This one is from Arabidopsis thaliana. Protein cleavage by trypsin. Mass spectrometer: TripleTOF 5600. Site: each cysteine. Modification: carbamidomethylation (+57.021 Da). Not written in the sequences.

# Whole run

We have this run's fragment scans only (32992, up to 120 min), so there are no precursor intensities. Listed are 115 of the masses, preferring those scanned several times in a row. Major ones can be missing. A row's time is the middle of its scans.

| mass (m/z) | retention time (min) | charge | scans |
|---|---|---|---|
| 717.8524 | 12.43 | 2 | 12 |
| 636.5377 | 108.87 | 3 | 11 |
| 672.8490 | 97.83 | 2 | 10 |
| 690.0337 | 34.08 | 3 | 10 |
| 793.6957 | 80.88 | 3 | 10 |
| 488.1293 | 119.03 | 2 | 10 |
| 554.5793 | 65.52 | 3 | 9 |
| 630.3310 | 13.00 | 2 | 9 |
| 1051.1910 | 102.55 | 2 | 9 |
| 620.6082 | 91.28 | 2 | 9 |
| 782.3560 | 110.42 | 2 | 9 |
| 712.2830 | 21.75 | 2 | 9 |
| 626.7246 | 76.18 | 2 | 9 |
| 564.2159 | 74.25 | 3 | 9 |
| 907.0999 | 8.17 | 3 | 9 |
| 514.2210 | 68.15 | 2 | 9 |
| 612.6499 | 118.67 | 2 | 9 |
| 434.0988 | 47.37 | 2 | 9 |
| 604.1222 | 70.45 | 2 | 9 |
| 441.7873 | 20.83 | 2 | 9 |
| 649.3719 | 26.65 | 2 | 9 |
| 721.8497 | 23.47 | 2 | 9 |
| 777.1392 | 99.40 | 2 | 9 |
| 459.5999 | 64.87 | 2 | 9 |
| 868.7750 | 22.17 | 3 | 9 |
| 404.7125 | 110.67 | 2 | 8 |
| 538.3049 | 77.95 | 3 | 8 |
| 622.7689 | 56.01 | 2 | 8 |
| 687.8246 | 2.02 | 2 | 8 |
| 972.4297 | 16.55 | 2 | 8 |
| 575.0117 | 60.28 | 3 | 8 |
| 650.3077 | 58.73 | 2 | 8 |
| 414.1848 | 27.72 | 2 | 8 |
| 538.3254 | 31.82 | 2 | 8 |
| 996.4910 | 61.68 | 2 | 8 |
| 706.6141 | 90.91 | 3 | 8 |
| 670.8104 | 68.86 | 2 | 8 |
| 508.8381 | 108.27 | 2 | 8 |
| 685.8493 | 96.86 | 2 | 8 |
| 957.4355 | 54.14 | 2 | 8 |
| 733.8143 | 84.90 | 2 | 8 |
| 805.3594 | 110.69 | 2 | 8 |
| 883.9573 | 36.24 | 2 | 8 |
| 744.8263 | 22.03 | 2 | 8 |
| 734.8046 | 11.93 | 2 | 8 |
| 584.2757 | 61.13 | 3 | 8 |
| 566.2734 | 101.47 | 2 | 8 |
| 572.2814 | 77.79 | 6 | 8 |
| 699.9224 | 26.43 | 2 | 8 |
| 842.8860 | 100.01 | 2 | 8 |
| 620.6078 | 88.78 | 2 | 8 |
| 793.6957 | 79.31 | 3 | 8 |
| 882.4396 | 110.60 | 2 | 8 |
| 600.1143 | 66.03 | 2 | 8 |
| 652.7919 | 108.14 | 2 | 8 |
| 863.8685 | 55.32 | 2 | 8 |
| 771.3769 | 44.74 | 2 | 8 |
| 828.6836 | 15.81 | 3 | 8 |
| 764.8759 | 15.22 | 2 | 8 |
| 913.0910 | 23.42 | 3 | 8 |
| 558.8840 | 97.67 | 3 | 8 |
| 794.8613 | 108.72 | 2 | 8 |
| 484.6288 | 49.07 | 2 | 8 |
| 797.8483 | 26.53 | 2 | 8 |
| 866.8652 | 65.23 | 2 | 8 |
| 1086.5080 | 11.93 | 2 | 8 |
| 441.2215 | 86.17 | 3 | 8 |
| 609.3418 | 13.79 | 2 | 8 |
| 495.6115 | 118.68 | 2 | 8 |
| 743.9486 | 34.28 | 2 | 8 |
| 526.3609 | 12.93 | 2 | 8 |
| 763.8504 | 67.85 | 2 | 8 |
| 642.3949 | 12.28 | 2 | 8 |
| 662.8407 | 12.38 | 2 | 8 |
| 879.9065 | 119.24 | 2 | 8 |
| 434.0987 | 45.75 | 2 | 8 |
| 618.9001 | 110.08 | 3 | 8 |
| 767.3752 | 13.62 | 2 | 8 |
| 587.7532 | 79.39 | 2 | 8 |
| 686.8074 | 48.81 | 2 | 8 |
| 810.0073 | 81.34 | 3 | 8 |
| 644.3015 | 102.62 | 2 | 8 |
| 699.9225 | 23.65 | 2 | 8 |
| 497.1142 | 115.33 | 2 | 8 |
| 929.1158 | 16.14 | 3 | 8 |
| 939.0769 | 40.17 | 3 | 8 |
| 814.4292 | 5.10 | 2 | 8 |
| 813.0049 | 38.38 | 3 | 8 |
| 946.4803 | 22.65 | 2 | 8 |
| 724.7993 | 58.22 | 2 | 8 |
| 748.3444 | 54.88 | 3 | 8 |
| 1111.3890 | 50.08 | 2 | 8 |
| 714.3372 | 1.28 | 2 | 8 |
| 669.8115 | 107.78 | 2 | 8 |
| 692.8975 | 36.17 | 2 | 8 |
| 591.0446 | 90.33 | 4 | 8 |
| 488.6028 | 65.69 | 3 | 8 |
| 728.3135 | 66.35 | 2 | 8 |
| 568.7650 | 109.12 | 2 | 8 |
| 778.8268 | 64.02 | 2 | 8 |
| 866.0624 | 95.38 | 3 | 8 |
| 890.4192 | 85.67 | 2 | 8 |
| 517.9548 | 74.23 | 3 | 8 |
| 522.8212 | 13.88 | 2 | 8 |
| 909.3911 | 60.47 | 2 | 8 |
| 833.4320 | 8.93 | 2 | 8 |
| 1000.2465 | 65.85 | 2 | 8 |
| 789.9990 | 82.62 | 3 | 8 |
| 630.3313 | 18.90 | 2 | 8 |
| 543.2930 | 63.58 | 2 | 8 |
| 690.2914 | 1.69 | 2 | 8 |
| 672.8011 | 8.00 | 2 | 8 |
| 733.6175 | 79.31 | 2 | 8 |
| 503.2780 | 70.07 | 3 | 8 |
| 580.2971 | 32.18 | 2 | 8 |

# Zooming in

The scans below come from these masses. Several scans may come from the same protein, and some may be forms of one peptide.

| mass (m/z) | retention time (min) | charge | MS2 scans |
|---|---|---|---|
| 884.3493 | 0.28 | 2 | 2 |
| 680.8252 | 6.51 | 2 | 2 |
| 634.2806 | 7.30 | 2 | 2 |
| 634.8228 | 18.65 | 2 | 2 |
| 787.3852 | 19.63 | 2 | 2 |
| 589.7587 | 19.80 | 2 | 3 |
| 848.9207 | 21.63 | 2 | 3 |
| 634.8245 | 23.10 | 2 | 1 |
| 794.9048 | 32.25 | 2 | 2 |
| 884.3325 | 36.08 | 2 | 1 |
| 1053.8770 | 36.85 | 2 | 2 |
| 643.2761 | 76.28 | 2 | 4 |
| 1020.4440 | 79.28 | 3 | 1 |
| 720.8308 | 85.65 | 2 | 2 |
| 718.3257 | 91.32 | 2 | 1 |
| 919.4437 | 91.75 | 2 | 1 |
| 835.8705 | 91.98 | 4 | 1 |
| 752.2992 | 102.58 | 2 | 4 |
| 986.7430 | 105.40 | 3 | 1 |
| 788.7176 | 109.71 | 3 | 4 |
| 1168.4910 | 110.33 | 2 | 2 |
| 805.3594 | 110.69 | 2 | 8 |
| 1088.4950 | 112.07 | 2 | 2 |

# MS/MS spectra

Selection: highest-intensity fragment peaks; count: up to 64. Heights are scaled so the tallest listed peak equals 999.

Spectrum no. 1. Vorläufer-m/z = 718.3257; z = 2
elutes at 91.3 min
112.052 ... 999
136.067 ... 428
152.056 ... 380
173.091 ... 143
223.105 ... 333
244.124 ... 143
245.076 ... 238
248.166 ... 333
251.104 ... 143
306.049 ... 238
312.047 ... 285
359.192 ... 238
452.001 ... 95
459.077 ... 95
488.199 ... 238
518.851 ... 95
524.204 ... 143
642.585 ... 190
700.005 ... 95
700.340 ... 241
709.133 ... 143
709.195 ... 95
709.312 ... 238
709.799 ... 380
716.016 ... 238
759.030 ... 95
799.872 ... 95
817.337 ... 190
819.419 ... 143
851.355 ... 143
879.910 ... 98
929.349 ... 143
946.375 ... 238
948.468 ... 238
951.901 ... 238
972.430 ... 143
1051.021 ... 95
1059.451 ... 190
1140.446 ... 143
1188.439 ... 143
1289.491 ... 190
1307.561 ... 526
Plausible peptides:
#1 KDEDEAEEIETK [confident]
Protein: Metacaspase-4 (AMC4, O64517)
Explained peaks: y2 at 248.166, y3-H2O at 359.192, b4 at 488.199, parent-H2O^2 at 709.312, parent-NH3^2 at 709.799, b7 at 817.337, y7 at 819.419, b8-NH3 at 929.349, b8 at 946.375, y8 at 948.468, b9 at 1059.451, y11 at 1307.561

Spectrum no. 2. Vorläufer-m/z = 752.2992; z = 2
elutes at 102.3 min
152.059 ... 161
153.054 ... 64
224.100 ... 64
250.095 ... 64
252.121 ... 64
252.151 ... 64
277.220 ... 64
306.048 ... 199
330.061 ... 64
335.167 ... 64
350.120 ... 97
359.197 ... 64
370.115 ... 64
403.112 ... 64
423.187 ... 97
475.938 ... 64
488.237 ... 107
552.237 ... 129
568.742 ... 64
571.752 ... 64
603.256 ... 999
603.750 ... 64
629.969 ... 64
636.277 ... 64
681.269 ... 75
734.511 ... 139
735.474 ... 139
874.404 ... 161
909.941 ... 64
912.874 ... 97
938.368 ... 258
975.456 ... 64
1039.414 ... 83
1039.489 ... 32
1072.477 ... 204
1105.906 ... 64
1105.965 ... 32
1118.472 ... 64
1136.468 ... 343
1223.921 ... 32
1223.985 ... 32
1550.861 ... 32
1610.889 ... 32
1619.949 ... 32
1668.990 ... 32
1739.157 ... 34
Plausible peptides:
#1 LSS[Phospho]PTGEAEEM[Oxidation]EK [fairly confident]
#2 LS[Phospho]SPTGEAEEM[Oxidation]EK [doubtful]
The peaks do not settle the modification site.
Protein: Probable ubiquitin-like-specific protease 2B (ULP2B, Q8L7S0)
Explained peaks, assuming the first: y3 at 423.187, y10^2 at 568.742, y5 at 681.269, y8 at 938.368, y9 at 1039.414, y10-CH4SO at 1072.477, y10 at 1136.468

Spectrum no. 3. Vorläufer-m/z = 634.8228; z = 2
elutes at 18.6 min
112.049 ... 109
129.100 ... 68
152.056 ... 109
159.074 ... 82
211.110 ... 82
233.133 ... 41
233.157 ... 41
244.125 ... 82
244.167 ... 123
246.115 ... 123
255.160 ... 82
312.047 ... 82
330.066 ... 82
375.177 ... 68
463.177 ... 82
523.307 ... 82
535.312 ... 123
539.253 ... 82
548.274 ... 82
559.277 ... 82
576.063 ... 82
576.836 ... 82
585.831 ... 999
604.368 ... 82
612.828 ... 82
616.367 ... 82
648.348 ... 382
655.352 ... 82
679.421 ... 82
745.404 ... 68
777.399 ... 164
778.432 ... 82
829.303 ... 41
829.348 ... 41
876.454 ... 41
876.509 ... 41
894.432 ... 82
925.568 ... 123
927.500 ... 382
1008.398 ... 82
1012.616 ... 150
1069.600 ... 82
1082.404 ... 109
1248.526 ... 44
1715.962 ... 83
Plausible peptides:
#1 TGSFVRPIS[Phospho]PK [confident]
Protein: AMP deaminase (AMPD, O80452)
Explained peaks: b2 at 159.074, y2 at 244.167, y10-H3PO4^2 at 535.312, parent-H3PO4^2 at 585.831, b6 at 648.348, y6-H3PO4 at 679.421, b7 at 745.404, y6 at 777.399, y7 at 876.454, y8-H3PO4 at 925.568, b9-H3PO4 at 927.500, y10-H3PO4 at 1069.600

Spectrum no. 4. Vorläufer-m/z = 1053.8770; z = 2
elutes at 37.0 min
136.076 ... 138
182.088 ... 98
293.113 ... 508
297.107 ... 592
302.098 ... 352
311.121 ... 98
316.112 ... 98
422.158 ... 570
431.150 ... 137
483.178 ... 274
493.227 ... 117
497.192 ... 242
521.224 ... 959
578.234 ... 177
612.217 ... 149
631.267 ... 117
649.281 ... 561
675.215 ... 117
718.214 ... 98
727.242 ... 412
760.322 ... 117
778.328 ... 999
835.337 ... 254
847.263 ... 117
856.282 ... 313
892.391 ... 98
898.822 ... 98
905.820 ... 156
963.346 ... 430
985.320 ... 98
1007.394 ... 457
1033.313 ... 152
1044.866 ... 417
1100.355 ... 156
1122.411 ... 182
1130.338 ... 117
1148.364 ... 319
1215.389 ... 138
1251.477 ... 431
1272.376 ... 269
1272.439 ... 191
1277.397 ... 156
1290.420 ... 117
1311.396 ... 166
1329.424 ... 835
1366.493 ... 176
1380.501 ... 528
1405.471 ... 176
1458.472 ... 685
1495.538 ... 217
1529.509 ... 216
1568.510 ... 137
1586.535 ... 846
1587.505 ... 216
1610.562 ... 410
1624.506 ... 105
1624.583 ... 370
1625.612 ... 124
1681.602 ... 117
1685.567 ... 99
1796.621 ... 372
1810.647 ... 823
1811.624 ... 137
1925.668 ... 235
Plausible peptides:
#1 YEEVGAEGGDDEEDEGEDY [confident]
Protein: Tubulin alpha-5 chain (TUBA5, B9DHQ0)
Explained peaks: immonium Y at 136.076, b2 at 293.113, y2 at 297.107, DEG internal at 302.098, EGE internal at 316.112, b3 at 422.158, y4 at 483.178, a4 at 493.227, b4 at 521.224, y5 at 612.217, b6-H2O at 631.267, b6 at 649.281, y6 at 727.242, b7-H2O at 760.322, b7 at 778.328, b8 at 835.337, y7 at 856.282, y8 at 985.320, b10 at 1007.394, parent-H2O^2 at 1044.866, y9 at 1100.355, b11 at 1122.411, y10 at 1215.389, b12 at 1251.477, y12-H2O at 1311.396, y12 at 1329.424, b13 at 1380.501, y13 at 1458.472, b14 at 1495.538, y14 at 1529.509, y15-H2O at 1568.510, y15 at 1586.535, b15 at 1624.583, b16 at 1681.602, y17-H2O at 1796.621, b17 at 1810.647, b18 at 1925.668

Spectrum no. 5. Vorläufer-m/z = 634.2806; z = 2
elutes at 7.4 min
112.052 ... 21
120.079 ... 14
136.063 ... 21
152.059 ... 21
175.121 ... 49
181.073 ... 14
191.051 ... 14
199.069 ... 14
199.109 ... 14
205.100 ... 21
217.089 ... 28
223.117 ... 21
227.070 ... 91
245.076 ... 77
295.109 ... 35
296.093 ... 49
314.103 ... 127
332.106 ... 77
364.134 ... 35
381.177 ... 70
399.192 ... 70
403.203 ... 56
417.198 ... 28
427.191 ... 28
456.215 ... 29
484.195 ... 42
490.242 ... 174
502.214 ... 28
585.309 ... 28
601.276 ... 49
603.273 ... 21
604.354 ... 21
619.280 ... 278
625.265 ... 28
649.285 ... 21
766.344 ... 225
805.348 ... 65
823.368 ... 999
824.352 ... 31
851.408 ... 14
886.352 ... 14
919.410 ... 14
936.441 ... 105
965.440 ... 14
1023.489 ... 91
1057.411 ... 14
Plausible peptides:
#1 EDSIGFESGGNR [confident]
Protein: 4-alpha-glucanotransferase DPE2 (DPE2, Q8RXD9)
Explained peaks: immonium F at 120.079, y1 at 175.121, b2-H2O at 227.070, b2 at 245.076, b3-H2O at 314.103, b3 at 332.106, y4 at 403.203, b5-H2O at 484.195, y5 at 490.242, b5 at 502.214, y6-H2O at 601.276, y6 at 619.280, parent-H2O^2 at 625.265, b6 at 649.285, y7 at 766.344, y8-H2O at 805.348, y8 at 823.368, y9-NH3 at 919.410, y9 at 936.441, y10 at 1023.489

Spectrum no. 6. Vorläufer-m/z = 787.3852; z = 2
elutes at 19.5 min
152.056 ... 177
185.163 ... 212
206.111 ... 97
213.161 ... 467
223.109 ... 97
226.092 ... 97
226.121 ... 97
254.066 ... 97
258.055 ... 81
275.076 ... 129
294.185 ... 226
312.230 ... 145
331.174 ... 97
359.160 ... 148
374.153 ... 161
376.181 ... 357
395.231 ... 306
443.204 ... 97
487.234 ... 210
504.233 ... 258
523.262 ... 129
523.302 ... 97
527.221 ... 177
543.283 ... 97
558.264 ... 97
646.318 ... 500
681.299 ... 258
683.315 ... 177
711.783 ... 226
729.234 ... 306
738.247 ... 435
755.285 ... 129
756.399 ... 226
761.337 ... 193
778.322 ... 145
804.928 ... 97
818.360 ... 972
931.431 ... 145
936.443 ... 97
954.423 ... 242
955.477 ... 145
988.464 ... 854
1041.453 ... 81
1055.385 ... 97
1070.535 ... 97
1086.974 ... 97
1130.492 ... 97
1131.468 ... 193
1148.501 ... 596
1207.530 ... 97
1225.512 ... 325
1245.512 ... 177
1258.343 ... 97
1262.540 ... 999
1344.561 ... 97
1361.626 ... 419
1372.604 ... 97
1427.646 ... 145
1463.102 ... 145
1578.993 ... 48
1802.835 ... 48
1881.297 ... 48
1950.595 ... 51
Plausible peptides:
#1 IVVNCGIGDAAQNDK [confident]
Protein: Large ribosomal subunit protein uL5c (RPL5, O04603)
Explained peaks: a2 at 185.163, b2 at 213.161, b3 at 312.230, y3-NH3 at 359.160, y3 at 376.181, y4 at 504.233, y6 at 646.318, y13^2 at 681.299, b7 at 756.399, y7 at 761.337, y8 at 818.360, y9 at 931.431, y10 at 988.464, b11 at 1070.535, y11-H2O at 1130.492, y11-NH3 at 1131.468, y11 at 1148.501, y12-NH3 at 1245.512, y12 at 1262.540, y13-NH3 at 1344.561, y13 at 1361.626, b14 at 1427.646

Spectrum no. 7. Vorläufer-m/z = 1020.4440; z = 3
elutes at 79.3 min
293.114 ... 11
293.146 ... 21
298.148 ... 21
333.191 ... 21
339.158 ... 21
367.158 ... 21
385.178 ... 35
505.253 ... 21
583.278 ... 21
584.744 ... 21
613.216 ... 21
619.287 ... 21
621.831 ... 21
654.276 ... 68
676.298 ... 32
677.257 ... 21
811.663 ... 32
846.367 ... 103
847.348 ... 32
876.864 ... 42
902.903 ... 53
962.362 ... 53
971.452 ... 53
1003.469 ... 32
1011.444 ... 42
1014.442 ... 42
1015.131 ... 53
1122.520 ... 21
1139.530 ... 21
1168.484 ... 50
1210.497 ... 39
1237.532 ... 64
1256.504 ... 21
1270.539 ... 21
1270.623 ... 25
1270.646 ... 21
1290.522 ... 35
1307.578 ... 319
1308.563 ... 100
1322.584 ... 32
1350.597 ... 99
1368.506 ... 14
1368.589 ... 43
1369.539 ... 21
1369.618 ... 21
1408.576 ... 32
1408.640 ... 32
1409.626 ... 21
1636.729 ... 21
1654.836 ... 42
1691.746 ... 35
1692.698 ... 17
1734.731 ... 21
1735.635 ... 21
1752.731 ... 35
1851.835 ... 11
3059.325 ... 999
Plausible peptides:
#1 VNDQYGRS[Phospho]PASLPDATPFTDGGGGGGGDTGR [leaning]
#2 VNDQY[Phospho]GRSPASLPDATPFTDGGGGGGGDTGR [doubtful]
The peaks do not settle the modification site.
Protein: AMP deaminase (AMPD, O80452)
Explained peaks, assuming the first: y3 at 333.191, y9^2 at 367.158, QYGR internal at 505.253, b10^2 at 584.744, y7 at 619.287, y15^2 at 654.276, y8 at 676.298, y19^2 at 846.367, y20^2 at 902.903, parent-H2O^3 at 1014.442, b10 at 1168.484, y14 at 1210.497, b12-H3PO4 at 1270.623, y15-NH3 at 1290.522, y15 at 1307.578, b12-H2O at 1350.597, b12 at 1368.589, y19 at 1691.746, b16-H2O at 1734.731, b16 at 1752.731, parent at 3059.325

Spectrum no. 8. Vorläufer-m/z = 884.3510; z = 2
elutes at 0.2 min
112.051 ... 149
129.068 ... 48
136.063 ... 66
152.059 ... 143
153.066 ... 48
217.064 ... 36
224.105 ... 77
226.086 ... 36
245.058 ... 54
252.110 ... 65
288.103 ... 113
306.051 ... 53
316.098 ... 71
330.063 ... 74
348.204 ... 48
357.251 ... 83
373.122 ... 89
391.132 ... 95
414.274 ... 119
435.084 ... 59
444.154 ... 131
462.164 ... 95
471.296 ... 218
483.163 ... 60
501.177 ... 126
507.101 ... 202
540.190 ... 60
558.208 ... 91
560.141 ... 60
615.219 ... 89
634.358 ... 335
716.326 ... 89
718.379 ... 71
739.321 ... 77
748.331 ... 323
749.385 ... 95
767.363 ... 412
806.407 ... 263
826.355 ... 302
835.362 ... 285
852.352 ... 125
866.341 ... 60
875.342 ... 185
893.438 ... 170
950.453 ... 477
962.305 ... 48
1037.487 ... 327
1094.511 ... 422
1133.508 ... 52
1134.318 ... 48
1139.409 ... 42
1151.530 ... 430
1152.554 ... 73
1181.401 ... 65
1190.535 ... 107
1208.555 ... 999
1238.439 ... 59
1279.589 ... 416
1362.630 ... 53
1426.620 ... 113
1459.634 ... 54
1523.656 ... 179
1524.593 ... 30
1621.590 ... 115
Plausible peptides:
#1 SSS[Phospho]M[Oxidation]AGGGSGSGDYGGPIK [leaning]
#2 S[Phospho]SSM[Oxidation]AGGGSGSGDYGGPIK [doubtful]
#3 SS[Phospho]SM[Oxidation]AGGGSGSGDYGGPIK [doubtful]
The peaks do not settle the modification site.
Protein: hypothetical protein (AT9943_LOCUS19533, A0A7G2F9Q3)
Explained peaks, assuming the first: AG internal at 129.068, y3 at 357.251, b4-H3PO4 at 391.132, y4 at 414.274, b5-H3PO4 at 462.164, y5 at 471.296, b5 at 560.141, y6 at 634.358, y17-H3PO4^2 at 748.331, y7 at 749.385, y8 at 806.407, parent-H3PO4^2 at 835.362, parent-CH4SO^2 at 852.352, parent-H2O^2 at 875.342, y9 at 893.438, y10 at 950.453, b11 at 962.305, y11 at 1037.487, y12 at 1094.511, y13-H2O at 1133.508, b13 at 1134.318, y13 at 1151.530, y14-H2O at 1190.535, y14 at 1208.555, y15 at 1279.589, y16-CH4SO at 1362.630, y16 at 1426.620, b18 at 1621.590

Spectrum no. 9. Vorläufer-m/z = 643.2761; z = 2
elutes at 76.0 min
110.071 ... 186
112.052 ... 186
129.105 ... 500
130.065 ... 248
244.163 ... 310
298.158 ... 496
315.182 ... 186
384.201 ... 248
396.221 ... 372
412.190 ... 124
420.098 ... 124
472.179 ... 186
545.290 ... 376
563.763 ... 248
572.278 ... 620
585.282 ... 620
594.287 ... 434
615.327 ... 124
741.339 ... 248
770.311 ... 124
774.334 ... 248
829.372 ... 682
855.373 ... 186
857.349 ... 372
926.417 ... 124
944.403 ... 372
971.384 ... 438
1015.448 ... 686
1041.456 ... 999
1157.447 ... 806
Plausible peptides:
#1 KWNSEETS[Phospho]PK [fairly confident]
#2 KWNSEET[Phospho]SPK [doubtful]
The peaks do not settle the modification site.
Protein: COP1-interacting protein 7 (CIP7, O80386)
Explained peaks, assuming the first: y2 at 244.163, b2-NH3 at 298.158, b2 at 315.182, b3-NH3 at 412.190, parent-H3PO4^2 at 594.287, y6 at 770.311, b6 at 774.334, b8-H3PO4 at 944.403, y8 at 971.384, b9-H3PO4 at 1041.456, y9 at 1157.447

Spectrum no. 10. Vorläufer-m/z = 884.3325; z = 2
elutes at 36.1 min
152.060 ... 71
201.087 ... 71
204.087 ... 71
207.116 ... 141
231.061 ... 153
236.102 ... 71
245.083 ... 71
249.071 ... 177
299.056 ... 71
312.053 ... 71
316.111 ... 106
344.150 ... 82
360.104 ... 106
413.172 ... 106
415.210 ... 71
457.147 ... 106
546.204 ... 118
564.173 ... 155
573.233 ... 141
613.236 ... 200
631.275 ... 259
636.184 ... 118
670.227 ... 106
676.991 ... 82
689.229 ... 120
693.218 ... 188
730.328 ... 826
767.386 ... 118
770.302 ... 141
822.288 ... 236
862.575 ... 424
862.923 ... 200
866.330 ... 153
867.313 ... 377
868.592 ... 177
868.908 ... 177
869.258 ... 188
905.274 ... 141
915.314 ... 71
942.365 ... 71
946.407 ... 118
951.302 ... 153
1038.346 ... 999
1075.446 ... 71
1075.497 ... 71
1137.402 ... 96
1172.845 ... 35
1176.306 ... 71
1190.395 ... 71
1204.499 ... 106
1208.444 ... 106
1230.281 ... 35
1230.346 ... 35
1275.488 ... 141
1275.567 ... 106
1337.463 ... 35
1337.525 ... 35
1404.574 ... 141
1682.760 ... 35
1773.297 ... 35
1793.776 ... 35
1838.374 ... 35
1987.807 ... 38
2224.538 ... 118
Plausible peptides:
#1 SEVDEAVSEEEAEDDD [confident]
Protein: High mobility group B protein 4 (HMGB4, Q42344)
Explained peaks: EA internal at 201.087, y2-H2O at 231.061, y2 at 249.071, DEA internal at 316.111, EDD internal at 360.104, b4-H2O at 413.172, y5 at 564.173, b6-H2O at 613.236, y6 at 693.218, b7 at 730.328, b9 at 946.407, y8 at 951.302, y9 at 1038.346, b10 at 1075.446, y10 at 1137.402, b11 at 1204.499, y11 at 1208.444, y12 at 1337.463, b13 at 1404.574

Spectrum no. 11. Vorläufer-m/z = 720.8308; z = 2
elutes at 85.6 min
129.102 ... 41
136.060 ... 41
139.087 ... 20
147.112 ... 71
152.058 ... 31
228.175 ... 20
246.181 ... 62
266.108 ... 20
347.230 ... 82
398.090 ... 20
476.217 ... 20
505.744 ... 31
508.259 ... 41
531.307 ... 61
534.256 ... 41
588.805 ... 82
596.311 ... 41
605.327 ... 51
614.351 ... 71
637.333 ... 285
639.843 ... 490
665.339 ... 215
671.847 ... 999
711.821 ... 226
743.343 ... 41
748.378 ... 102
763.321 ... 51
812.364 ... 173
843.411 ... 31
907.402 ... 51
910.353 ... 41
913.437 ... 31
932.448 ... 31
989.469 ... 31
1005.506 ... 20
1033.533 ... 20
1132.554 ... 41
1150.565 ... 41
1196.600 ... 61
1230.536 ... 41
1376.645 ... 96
Plausible peptides:
#1 S[Phospho]PLRNDM[Oxidation]PSTVK [confident]
Protein: DNA topoisomerase 1 alpha (TOP1A, P30181)
Explained peaks: y1-H2O at 129.102, y1 at 147.112, y2 at 246.181, y3 at 347.230, y5 at 531.307, y10^2 at 588.805, PLRND internal at 596.311, y6-CH4SO at 614.351, y11^2 at 637.333, b6-H3PO4 at 665.339, parent-H3PO4^2 at 671.847, parent-H2O^2 at 711.821, b6 at 763.321, b7-H3PO4 at 812.364, y8 at 907.402, b7 at 910.353

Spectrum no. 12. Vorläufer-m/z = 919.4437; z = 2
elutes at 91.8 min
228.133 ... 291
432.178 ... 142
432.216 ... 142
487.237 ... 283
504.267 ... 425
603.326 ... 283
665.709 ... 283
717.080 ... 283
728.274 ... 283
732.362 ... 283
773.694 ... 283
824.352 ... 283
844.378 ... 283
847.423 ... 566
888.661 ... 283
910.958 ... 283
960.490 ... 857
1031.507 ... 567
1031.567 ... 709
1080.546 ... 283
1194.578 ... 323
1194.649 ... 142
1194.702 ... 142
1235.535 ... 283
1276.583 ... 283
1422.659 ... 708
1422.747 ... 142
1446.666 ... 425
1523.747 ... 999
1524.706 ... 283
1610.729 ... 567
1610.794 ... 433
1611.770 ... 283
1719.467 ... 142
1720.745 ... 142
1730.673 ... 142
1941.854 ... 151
Plausible peptides:
#1 NISTNNYALDEVEEVK [confident]
Protein: Photosystem I reaction center subunit IV B, chloroplastic (PSAE2, Q9S714)
Explained peaks: b2 at 228.133, y4-NH3 at 487.237, y4 at 504.267, y5 at 603.326, y6 at 732.362, y8 at 960.490, y9 at 1031.507, y10 at 1194.578, b11 at 1235.535, y12 at 1422.659, b13-NH3 at 1446.666, y13 at 1523.747, y14 at 1610.729

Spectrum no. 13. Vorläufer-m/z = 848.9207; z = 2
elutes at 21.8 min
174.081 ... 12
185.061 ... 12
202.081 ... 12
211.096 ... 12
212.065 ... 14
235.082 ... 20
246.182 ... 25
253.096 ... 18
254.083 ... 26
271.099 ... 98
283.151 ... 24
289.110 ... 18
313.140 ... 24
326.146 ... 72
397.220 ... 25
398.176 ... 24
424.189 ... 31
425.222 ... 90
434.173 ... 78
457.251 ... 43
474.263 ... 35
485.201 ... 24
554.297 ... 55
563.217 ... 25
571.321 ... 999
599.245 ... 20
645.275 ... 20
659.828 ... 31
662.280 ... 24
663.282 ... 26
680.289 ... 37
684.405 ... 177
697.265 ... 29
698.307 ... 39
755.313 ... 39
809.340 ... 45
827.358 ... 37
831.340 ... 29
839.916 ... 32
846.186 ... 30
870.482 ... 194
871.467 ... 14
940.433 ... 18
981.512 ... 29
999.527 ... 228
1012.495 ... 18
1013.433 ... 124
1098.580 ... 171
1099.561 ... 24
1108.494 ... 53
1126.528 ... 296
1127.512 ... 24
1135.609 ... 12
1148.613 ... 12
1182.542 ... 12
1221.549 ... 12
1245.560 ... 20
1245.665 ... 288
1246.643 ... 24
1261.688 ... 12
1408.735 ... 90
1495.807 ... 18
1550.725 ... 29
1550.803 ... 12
Plausible peptides:
#1 NSSYFVEWIPNNVK [confident]
Protein: Tubulin beta-3 chain (TUBB3, Q9ASR0) (or a close relative)
Explained peaks: b2 at 202.081, y2 at 246.182, b3-H2O at 271.099, b3 at 289.110, PNN internal at 326.146, WIP internal at 397.220, b4-H2O at 434.173, y4 at 474.263, SSYF internal at 485.201, y5-NH3 at 554.297, y5 at 571.321, b5 at 599.245, y6 at 684.405, b6 at 698.307, b7-H2O at 809.340, b7 at 827.358, parent-H2O^2 at 839.916, y7 at 870.482, y8-H2O at 981.512, y8 at 999.527, b8 at 1013.433, y9 at 1098.580, b9-H2O at 1108.494, b9 at 1126.528, y10 at 1245.665, y11 at 1408.735, b13 at 1550.725

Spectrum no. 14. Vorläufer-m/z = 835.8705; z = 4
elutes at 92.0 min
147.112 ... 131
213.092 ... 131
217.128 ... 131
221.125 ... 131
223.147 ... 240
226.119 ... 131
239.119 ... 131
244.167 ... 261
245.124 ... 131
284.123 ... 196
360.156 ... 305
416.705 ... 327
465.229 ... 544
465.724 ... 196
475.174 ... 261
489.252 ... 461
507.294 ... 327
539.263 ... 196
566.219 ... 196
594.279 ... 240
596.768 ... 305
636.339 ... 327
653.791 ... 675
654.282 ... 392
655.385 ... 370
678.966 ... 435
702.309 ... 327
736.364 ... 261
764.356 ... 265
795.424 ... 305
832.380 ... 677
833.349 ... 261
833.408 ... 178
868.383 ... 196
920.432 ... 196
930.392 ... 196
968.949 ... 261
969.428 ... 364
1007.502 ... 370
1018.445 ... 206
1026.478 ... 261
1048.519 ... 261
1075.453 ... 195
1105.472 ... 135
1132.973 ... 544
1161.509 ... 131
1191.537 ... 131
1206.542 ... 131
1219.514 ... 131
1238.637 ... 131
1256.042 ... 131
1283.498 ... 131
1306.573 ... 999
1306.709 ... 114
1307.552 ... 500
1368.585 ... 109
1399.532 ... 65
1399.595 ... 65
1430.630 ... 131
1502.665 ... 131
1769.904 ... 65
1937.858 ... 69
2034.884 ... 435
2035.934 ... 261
Plausible peptides:
#1 HTHILDDPFDDPPQLAEM[Oxidation]M[Oxidation]PDAS[Phospho]PEGKPK [confident]
Protein: Peptidyl-prolyl cis-trans isomerase CYP59 (CYP59, Q6Q151)
Explained peaks: y1 at 147.112, PQ internal at 226.119, y2 at 244.167, PDA internal at 284.123, DPF internal at 360.156, b7^2 at 416.705, b8^2 at 465.229, b4 at 489.252, PPQLA internal at 507.294, b11^2 at 653.791, y6 at 655.385, y18^3 at 678.966, b12^2 at 702.309, y8-H3PO4 at 795.424, b7 at 832.380, y17-H3PO4^2 at 920.432, y18-H3PO4^2 at 968.949, y17^2 at 969.428, y10-H3PO4 at 1007.502, y19-H3PO4^2 at 1026.478, y19^2 at 1075.453, y10 at 1105.472, y20^2 at 1132.973, b10 at 1191.537, b11 at 1306.573, y13-H3PO4 at 1430.630, y27-H3PO4^2 at 1502.665, y17 at 1937.858, y18 at 2034.884

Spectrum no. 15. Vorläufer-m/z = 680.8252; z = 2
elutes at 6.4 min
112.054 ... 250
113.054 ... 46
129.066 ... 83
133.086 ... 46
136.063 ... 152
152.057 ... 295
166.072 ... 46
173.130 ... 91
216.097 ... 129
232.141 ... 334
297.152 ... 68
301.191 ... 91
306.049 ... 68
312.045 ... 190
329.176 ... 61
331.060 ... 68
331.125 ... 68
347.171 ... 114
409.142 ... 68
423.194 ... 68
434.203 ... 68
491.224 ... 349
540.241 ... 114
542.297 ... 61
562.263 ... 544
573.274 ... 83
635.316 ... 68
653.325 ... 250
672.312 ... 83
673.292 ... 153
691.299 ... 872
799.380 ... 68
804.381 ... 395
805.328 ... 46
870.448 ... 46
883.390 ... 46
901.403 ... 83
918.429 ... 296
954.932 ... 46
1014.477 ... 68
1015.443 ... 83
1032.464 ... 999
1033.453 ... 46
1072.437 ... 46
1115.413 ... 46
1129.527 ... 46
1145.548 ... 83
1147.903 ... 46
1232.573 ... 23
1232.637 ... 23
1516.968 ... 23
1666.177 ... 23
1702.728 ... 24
Plausible peptides:
#1 GASINNLEAGSDGR [confident]
Protein: Monodehydroascorbate reductase, chloroplastic/mitochondrial (MDAR5, P92947)
Explained peaks: b2 at 129.066, b3 at 216.097, y2 at 232.141, b4 at 329.176, AGSD internal at 331.125, y3 at 347.171, y4 at 434.203, y5 at 491.224, b6-NH3 at 540.241, y6 at 562.263, y11^2 at 573.274, b7-NH3 at 653.325, parent-NH3^2 at 672.312, y7-H2O at 673.292, y7 at 691.299, b8 at 799.380, y8 at 804.381, b9 at 870.448, y9-NH3 at 901.403, y9 at 918.429, b11 at 1014.477, y10-NH3 at 1015.443, y10 at 1032.464, b12 at 1129.527, y11 at 1145.548, y12 at 1232.573

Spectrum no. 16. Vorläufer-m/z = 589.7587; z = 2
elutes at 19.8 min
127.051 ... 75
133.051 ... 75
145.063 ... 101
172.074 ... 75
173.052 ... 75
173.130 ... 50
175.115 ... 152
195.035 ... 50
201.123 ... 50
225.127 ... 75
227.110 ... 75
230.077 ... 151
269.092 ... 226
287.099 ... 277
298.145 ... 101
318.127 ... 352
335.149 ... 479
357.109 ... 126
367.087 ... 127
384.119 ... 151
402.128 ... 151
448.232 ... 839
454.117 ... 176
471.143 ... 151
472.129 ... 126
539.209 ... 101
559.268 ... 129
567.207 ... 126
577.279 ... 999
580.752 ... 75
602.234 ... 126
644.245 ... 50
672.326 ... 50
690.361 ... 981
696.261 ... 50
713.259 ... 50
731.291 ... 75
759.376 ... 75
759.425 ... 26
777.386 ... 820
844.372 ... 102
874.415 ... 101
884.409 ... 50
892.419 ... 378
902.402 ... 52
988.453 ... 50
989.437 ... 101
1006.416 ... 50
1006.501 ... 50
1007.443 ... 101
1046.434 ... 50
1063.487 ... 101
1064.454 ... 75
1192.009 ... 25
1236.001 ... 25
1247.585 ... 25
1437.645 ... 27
Plausible peptides:
#1 N[Deamidated]GNDSLEICR [fairly confident]
#2 NGN[Deamidated]DSLEICR [doubtful]
The peaks do not settle the modification site.
Protein: hypothetical protein (AT9943_LOCUS7852, A0A7G2EEC1)
Explained peaks, assuming the first: a2 at 145.063, y1 at 175.115, SL internal at 201.123, ND internal at 230.077, b3-H2O at 269.092, b3 at 287.099, y2-NH3 at 318.127, y2 at 335.149, b4-H2O at 384.119, b4 at 402.128, y3 at 448.232, b5-H2O at 471.143, b5-NH3 at 472.129, y4-H2O at 559.268, y4 at 577.279, parent-H2O^2 at 580.752, b6 at 602.234, y5 at 690.361, b7 at 731.291, y6-H2O at 759.376, y6 at 777.386, b8 at 844.372, y7-H2O at 874.415, y7 at 892.419, y8-H2O at 988.453, y8-NH3 at 989.437, y9 at 1063.487

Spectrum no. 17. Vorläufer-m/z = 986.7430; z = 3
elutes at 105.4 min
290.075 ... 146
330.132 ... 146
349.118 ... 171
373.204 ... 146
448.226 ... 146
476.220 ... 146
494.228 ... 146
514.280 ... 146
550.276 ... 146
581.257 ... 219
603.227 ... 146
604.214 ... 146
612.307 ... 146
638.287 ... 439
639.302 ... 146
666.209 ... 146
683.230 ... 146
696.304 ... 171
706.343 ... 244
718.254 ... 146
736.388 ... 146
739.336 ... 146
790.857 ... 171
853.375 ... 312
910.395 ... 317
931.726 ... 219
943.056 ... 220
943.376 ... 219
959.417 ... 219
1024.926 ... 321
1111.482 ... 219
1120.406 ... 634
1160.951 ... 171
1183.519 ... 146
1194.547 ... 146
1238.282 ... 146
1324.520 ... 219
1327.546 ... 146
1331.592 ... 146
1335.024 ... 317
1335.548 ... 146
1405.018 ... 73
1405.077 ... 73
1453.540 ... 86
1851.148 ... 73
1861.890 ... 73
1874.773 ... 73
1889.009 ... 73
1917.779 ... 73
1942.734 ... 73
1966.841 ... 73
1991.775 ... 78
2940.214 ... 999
Plausible peptides:
#1 EAENCDCLQGFQVCHSLGGGTGSGM[Oxidation]GTL [fairly confident]
Protein: Tubulin beta-3 chain (TUBB3, Q9ASR0) (or a close relative)
Explained peaks: b3 at 330.132, GSGM[Oxidation] internal at 349.118, y5-H2O at 476.220, y5 at 494.228, y6 at 581.257, b5 at 604.214, y7 at 638.287, y8 at 739.336, y10 at 853.375, y11 at 910.395, b17^2 at 1024.926, y22-H2O^2 at 1111.482, b9 at 1120.406, b21^2 at 1160.951, b25^2 at 1335.024, b27-H2O^2 at 1405.077, y20 at 1966.841

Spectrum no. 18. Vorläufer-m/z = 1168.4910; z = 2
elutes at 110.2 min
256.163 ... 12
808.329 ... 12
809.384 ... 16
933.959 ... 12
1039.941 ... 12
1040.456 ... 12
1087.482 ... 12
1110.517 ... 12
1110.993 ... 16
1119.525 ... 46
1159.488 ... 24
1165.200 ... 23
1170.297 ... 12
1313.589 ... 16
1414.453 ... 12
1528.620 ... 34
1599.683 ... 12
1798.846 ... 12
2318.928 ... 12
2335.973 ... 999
Plausible peptides:
#1 ASVNS[Phospho]PTASQM[Oxidation]DELDDFSIGR [leaning]
#2 ASVNSPT[Phospho]ASQM[Oxidation]DELDDFSIGR [doubtful]
#3 AS[Phospho]VNSPTASQM[Oxidation]DELDDFSIGR [doubtful]
The peaks do not settle the modification site.
Protein: Auxilin-related protein 2 (At4g12770, Q0WQ57) (or a close relative)
Explained peaks, assuming the first: b8 at 808.329, y7 at 809.384, y18^2 at 1039.941, y19-H3PO4^2 at 1040.456, parent-H3PO4^2 at 1119.525, parent-H2O^2 at 1159.488, y11 at 1313.589, y14 at 1599.683

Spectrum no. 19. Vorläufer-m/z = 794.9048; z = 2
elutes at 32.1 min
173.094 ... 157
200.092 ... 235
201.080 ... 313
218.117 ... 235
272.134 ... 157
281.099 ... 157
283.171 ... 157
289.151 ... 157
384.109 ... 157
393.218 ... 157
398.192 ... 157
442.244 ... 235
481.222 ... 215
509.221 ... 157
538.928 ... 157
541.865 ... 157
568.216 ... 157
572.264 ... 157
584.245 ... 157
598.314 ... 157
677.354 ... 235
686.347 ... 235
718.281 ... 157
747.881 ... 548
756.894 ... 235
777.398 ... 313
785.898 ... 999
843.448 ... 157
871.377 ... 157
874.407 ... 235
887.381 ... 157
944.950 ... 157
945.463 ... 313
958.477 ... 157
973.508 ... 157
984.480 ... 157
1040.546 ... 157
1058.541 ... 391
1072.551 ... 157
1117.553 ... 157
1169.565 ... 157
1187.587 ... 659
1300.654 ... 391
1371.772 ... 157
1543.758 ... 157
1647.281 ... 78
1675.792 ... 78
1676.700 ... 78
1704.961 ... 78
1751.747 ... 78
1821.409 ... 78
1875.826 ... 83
Plausible peptides:
#1 LASASSVEEALEIAQA [fairly confident]
Protein: Monodehydroascorbate reductase, chloroplastic/mitochondrial (MDAR5, P92947)
Explained peaks: y2 at 218.117, y3 at 289.151, b7-H2O at 598.314, parent-H2O^2 at 785.898, b9 at 874.407, b10 at 945.463, b11-H2O at 1040.546, b11 at 1058.541, y10 at 1072.551, b12-H2O at 1169.565, b12 at 1187.587, b13 at 1300.654

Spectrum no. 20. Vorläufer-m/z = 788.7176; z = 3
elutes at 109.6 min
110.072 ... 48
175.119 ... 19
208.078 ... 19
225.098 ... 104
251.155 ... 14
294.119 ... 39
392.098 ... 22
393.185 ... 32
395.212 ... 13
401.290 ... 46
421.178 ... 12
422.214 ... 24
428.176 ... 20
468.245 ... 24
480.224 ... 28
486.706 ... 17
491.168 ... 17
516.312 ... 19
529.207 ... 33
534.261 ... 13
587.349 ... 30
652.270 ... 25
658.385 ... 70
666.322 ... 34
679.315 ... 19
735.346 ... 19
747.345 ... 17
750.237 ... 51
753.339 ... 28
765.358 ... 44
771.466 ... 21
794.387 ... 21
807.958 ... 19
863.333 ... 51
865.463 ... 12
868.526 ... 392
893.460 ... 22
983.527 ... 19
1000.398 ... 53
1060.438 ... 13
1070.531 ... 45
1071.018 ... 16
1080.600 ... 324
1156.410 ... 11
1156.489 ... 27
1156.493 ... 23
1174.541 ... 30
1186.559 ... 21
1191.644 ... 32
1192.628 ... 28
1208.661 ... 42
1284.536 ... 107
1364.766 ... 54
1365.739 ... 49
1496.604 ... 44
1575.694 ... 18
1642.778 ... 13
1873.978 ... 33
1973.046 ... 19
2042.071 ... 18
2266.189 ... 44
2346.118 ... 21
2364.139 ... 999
Plausible peptides:
#1 SHS[Phospho]VSGDLHGVQPDPIAADILR [confident]
Protein: AMP deaminase (AMPD, O80452)
Explained peaks: immonium H at 110.072, y1 at 175.119, b2 at 225.098, b3-H3PO4 at 294.119, b3 at 392.098, b4-H3PO4 at 393.185, y3 at 401.290, HGVQ internal at 422.214, PIAAD internal at 468.245, b5-H3PO4 at 480.224, b4 at 491.168, y4 at 516.312, b10^2 at 529.207, y5 at 587.349, b7-H3PO4 at 652.270, y6 at 658.385, b7 at 750.237, b8-H3PO4 at 765.358, y7 at 771.466, y15^2 at 807.958, b8 at 863.333, y16^2 at 865.463, y8 at 868.526, b9 at 1000.398, y20^2 at 1070.531, y10 at 1080.600, b11 at 1156.489, b12-H3PO4 at 1186.559, y11-NH3 at 1191.644, y11 at 1208.661, b12 at 1284.536, y13 at 1364.766, b14 at 1496.604, y18 at 1873.978, y19 at 1973.046, y20-H3PO4 at 2042.071, parent at 2364.139

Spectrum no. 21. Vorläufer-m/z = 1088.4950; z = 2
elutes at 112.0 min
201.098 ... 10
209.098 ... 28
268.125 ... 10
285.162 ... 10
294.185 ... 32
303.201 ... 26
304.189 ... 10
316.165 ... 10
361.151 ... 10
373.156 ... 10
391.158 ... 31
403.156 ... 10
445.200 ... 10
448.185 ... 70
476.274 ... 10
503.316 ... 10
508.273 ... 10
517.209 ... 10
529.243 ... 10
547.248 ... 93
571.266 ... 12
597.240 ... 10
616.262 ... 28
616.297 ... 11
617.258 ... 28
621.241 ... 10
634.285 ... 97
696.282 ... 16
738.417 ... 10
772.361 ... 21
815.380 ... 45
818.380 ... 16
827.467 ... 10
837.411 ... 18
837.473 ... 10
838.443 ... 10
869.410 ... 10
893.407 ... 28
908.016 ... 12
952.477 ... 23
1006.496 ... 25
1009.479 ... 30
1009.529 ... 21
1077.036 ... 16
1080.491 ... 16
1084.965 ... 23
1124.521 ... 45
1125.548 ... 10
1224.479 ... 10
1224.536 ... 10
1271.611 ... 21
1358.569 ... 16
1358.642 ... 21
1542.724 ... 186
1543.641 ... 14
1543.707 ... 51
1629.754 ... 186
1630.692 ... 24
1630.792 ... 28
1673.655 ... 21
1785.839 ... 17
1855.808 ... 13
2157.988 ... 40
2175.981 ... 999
Plausible peptides:
#1 DFQGVSPSSFDGNGN[Deamidated]YSIGVK [tentative]
#2 DFQGVSPSSFDGN[Deamidated]GNYSIGVK [tentative]
The peaks do not settle the modification site.
Protein: Large ribosomal subunit protein uL5c (RPL5, O04603)
Explained peaks, assuming the first: y3 at 303.201, b3-H2O at 373.156, b3 at 391.158, b4 at 448.185, y5 at 503.316, b5-H2O at 529.243, b5 at 547.248, b6-H2O at 616.262, b6-NH3 at 617.258, b6 at 634.285, y16^2 at 815.380, b8 at 818.380, y8 at 838.443, y18^2 at 893.407, y9 at 952.477, y10 at 1009.479, y11 at 1124.521, b12 at 1224.536, y12 at 1271.611, y13 at 1358.642, y15 at 1542.724, y16 at 1629.754, b16 at 1673.655, y18 at 1785.839, b18-H2O at 1855.808, parent at 2175.981

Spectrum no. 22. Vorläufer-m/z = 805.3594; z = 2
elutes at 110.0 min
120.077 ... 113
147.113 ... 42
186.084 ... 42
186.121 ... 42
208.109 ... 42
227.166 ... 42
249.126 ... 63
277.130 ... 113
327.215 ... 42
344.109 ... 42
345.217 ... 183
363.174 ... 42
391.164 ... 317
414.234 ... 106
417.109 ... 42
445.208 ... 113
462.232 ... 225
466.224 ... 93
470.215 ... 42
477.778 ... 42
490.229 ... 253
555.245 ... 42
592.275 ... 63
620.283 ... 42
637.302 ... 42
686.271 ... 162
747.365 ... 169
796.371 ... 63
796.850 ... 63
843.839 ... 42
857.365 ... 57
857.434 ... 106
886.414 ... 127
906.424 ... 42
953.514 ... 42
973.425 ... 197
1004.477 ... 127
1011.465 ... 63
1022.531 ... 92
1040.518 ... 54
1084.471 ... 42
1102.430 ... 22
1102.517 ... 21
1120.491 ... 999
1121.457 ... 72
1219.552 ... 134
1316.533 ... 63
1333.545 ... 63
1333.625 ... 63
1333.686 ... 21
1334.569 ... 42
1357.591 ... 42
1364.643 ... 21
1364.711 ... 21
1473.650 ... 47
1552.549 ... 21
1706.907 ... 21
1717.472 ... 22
Plausible peptides:
#1 FENVFSSISSS[Phospho]PTK [fairly confident]
Protein: Auxilin-related protein 2 (At4g12770, Q0WQ57) (or a close relative)
Explained peaks: y1 at 147.113, a2 at 249.126, y3 at 345.217, b3 at 391.164, y4-H3PO4 at 414.234, a4 at 462.232, b4 at 490.229, b5-NH3 at 620.283, b5 at 637.302, y6 at 686.271, parent-H2O^2 at 796.371, parent-NH3^2 at 796.850, b8-H2O at 906.424, y9 at 973.425, b9 at 1011.465, y10-H3PO4 at 1022.531, y10 at 1120.491, y11 at 1219.552, y12 at 1333.625, y13-H3PO4 at 1364.643

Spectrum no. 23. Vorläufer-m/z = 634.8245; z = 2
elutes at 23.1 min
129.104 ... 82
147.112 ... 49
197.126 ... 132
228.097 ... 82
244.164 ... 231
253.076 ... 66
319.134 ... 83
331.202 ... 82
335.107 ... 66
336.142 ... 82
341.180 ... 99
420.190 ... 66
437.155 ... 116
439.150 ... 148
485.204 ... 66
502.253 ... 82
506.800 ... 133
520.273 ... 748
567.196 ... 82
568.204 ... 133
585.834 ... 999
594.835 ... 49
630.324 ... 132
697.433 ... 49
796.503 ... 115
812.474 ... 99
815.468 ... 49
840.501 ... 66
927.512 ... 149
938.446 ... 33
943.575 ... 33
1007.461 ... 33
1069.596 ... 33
Plausible peptides:
#1 TGS[Phospho]FVRPISPK [fairly confident]
#2 T[Phospho]GSFVRPISPK [doubtful]
The peaks do not settle the modification site.
Protein: AMP deaminase (AMPD, O80452)
Explained peaks, assuming the first: y1-H2O at 129.104, y1 at 147.112, b3-H3PO4 at 228.097, y2 at 244.164, y9-H3PO4^2 at 506.800, parent-H3PO4^2 at 585.834, y6 at 697.433, y7 at 796.503, b9-H3PO4 at 927.512, b8 at 938.446, y8 at 943.575, b9-H2O at 1007.461

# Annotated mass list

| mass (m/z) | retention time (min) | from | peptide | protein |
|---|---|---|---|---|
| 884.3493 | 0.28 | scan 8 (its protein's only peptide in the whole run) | SSS[Phospho]M[Oxidation]AGGGSGSGDYGGPIK (site uncertain) | hypothetical protein (A0A7G2F9Q3) (rests on one peptide) |
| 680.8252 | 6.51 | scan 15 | GASINNLEAGSDGR | MDAR5 |
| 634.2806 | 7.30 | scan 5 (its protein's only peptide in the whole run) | EDSIGFESGGNR | DPE2 (rests on one peptide) |
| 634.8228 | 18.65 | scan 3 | TGSFVRPIS[Phospho]PK | AMPD |
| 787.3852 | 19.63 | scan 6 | IVVNCGIGDAAQNDK | RPL5 |
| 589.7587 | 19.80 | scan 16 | N[Deamidated]GNDSLEICR (site uncertain) | hypothetical protein (A0A7G2EEC1) |
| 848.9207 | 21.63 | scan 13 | NSSYFVEWIPNNVK | TUBB3 (or a close relative) |
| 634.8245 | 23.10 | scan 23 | TGS[Phospho]FVRPISPK (site uncertain) | AMPD |
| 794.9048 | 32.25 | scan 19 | LASASSVEEALEIAQA | MDAR5 |
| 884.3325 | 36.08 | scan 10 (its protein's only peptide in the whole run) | SEVDEAVSEEEAEDDD | HMGB4 (rests on one peptide) |
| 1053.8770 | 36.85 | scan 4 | YEEVGAEGGDDEEDEGEDY | TUBA5 |
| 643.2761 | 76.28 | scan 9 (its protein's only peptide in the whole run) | KWNSEETS[Phospho]PK (site uncertain) | CIP7 (rests on one peptide) |
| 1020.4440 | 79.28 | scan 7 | VNDQYGRS[Phospho]PASLPDATPFTDGGGGGGGDTGR (site uncertain) | AMPD |
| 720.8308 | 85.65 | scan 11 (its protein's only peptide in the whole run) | S[Phospho]PLRNDM[Oxidation]PSTVK | TOP1A (rests on one peptide) |
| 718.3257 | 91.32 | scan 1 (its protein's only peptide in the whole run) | KDEDEAEEIETK | AMC4 (rests on one peptide) |
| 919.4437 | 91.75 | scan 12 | NISTNNYALDEVEEVK | PSAE2 |
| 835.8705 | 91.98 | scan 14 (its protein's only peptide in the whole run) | HTHILDDPFDDPPQLAEM[Oxidation]M[Oxidation]PDAS[Phospho]PEGKPK | CYP59 (rests on one peptide) |
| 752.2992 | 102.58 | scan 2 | LSS[Phospho]PTGEAEEM[Oxidation]EK (site uncertain) | ULP2B |
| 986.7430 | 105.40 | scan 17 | EAENCDCLQGFQVCHSLGGGTGSGM[Oxidation]GTL | TUBB3 (or a close relative) |
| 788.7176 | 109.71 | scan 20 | SHS[Phospho]VSGDLHGVQPDPIAADILR | AMPD |
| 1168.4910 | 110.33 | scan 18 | ASVNS[Phospho]PTASQM[Oxidation]DELDDFSIGR (site uncertain) | At4g12770 (or a close relative) |
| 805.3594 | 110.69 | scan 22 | FENVFSSISSS[Phospho]PTK | At4g12770 (or a close relative) |
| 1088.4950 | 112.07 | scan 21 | DFQGVSPSSFDGNGN[Deamidated]YSIGVK (site uncertain) | RPL5 |

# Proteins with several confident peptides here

- Scans 3, 7, 20 and 23: 3 peptides of AMP deaminase (AMPD, O80452). These scans cover residues 66-96, 132-142 and 201-222 of its 839 residues.
- Scans 6 and 21: 2 peptides of Large ribosomal subunit protein uL5c (RPL5, O04603). These scans cover residues 89-103 and 168-188 of its 262 residues.
- Scans 13 and 17: 2 peptides of Tubulin beta-3 chain (TUBB3, Q9ASR0). These scans cover residues 123-150 and 337-350 of its 450 residues. Each could also come from a close relative.
- Scans 15 and 19: 2 peptides of Monodehydroascorbate reductase, chloroplastic/mitochondrial (MDAR5, P92947). These scans cover residues 278-291 and 474-489 of its 493 residues.
- Scans 18 and 22: 2 peptides of Auxilin-related protein 2 (At4g12770, Q0WQ57). These scans cover residues 143-156 and 408-428 of its 891 residues. Each could also come from a close relative.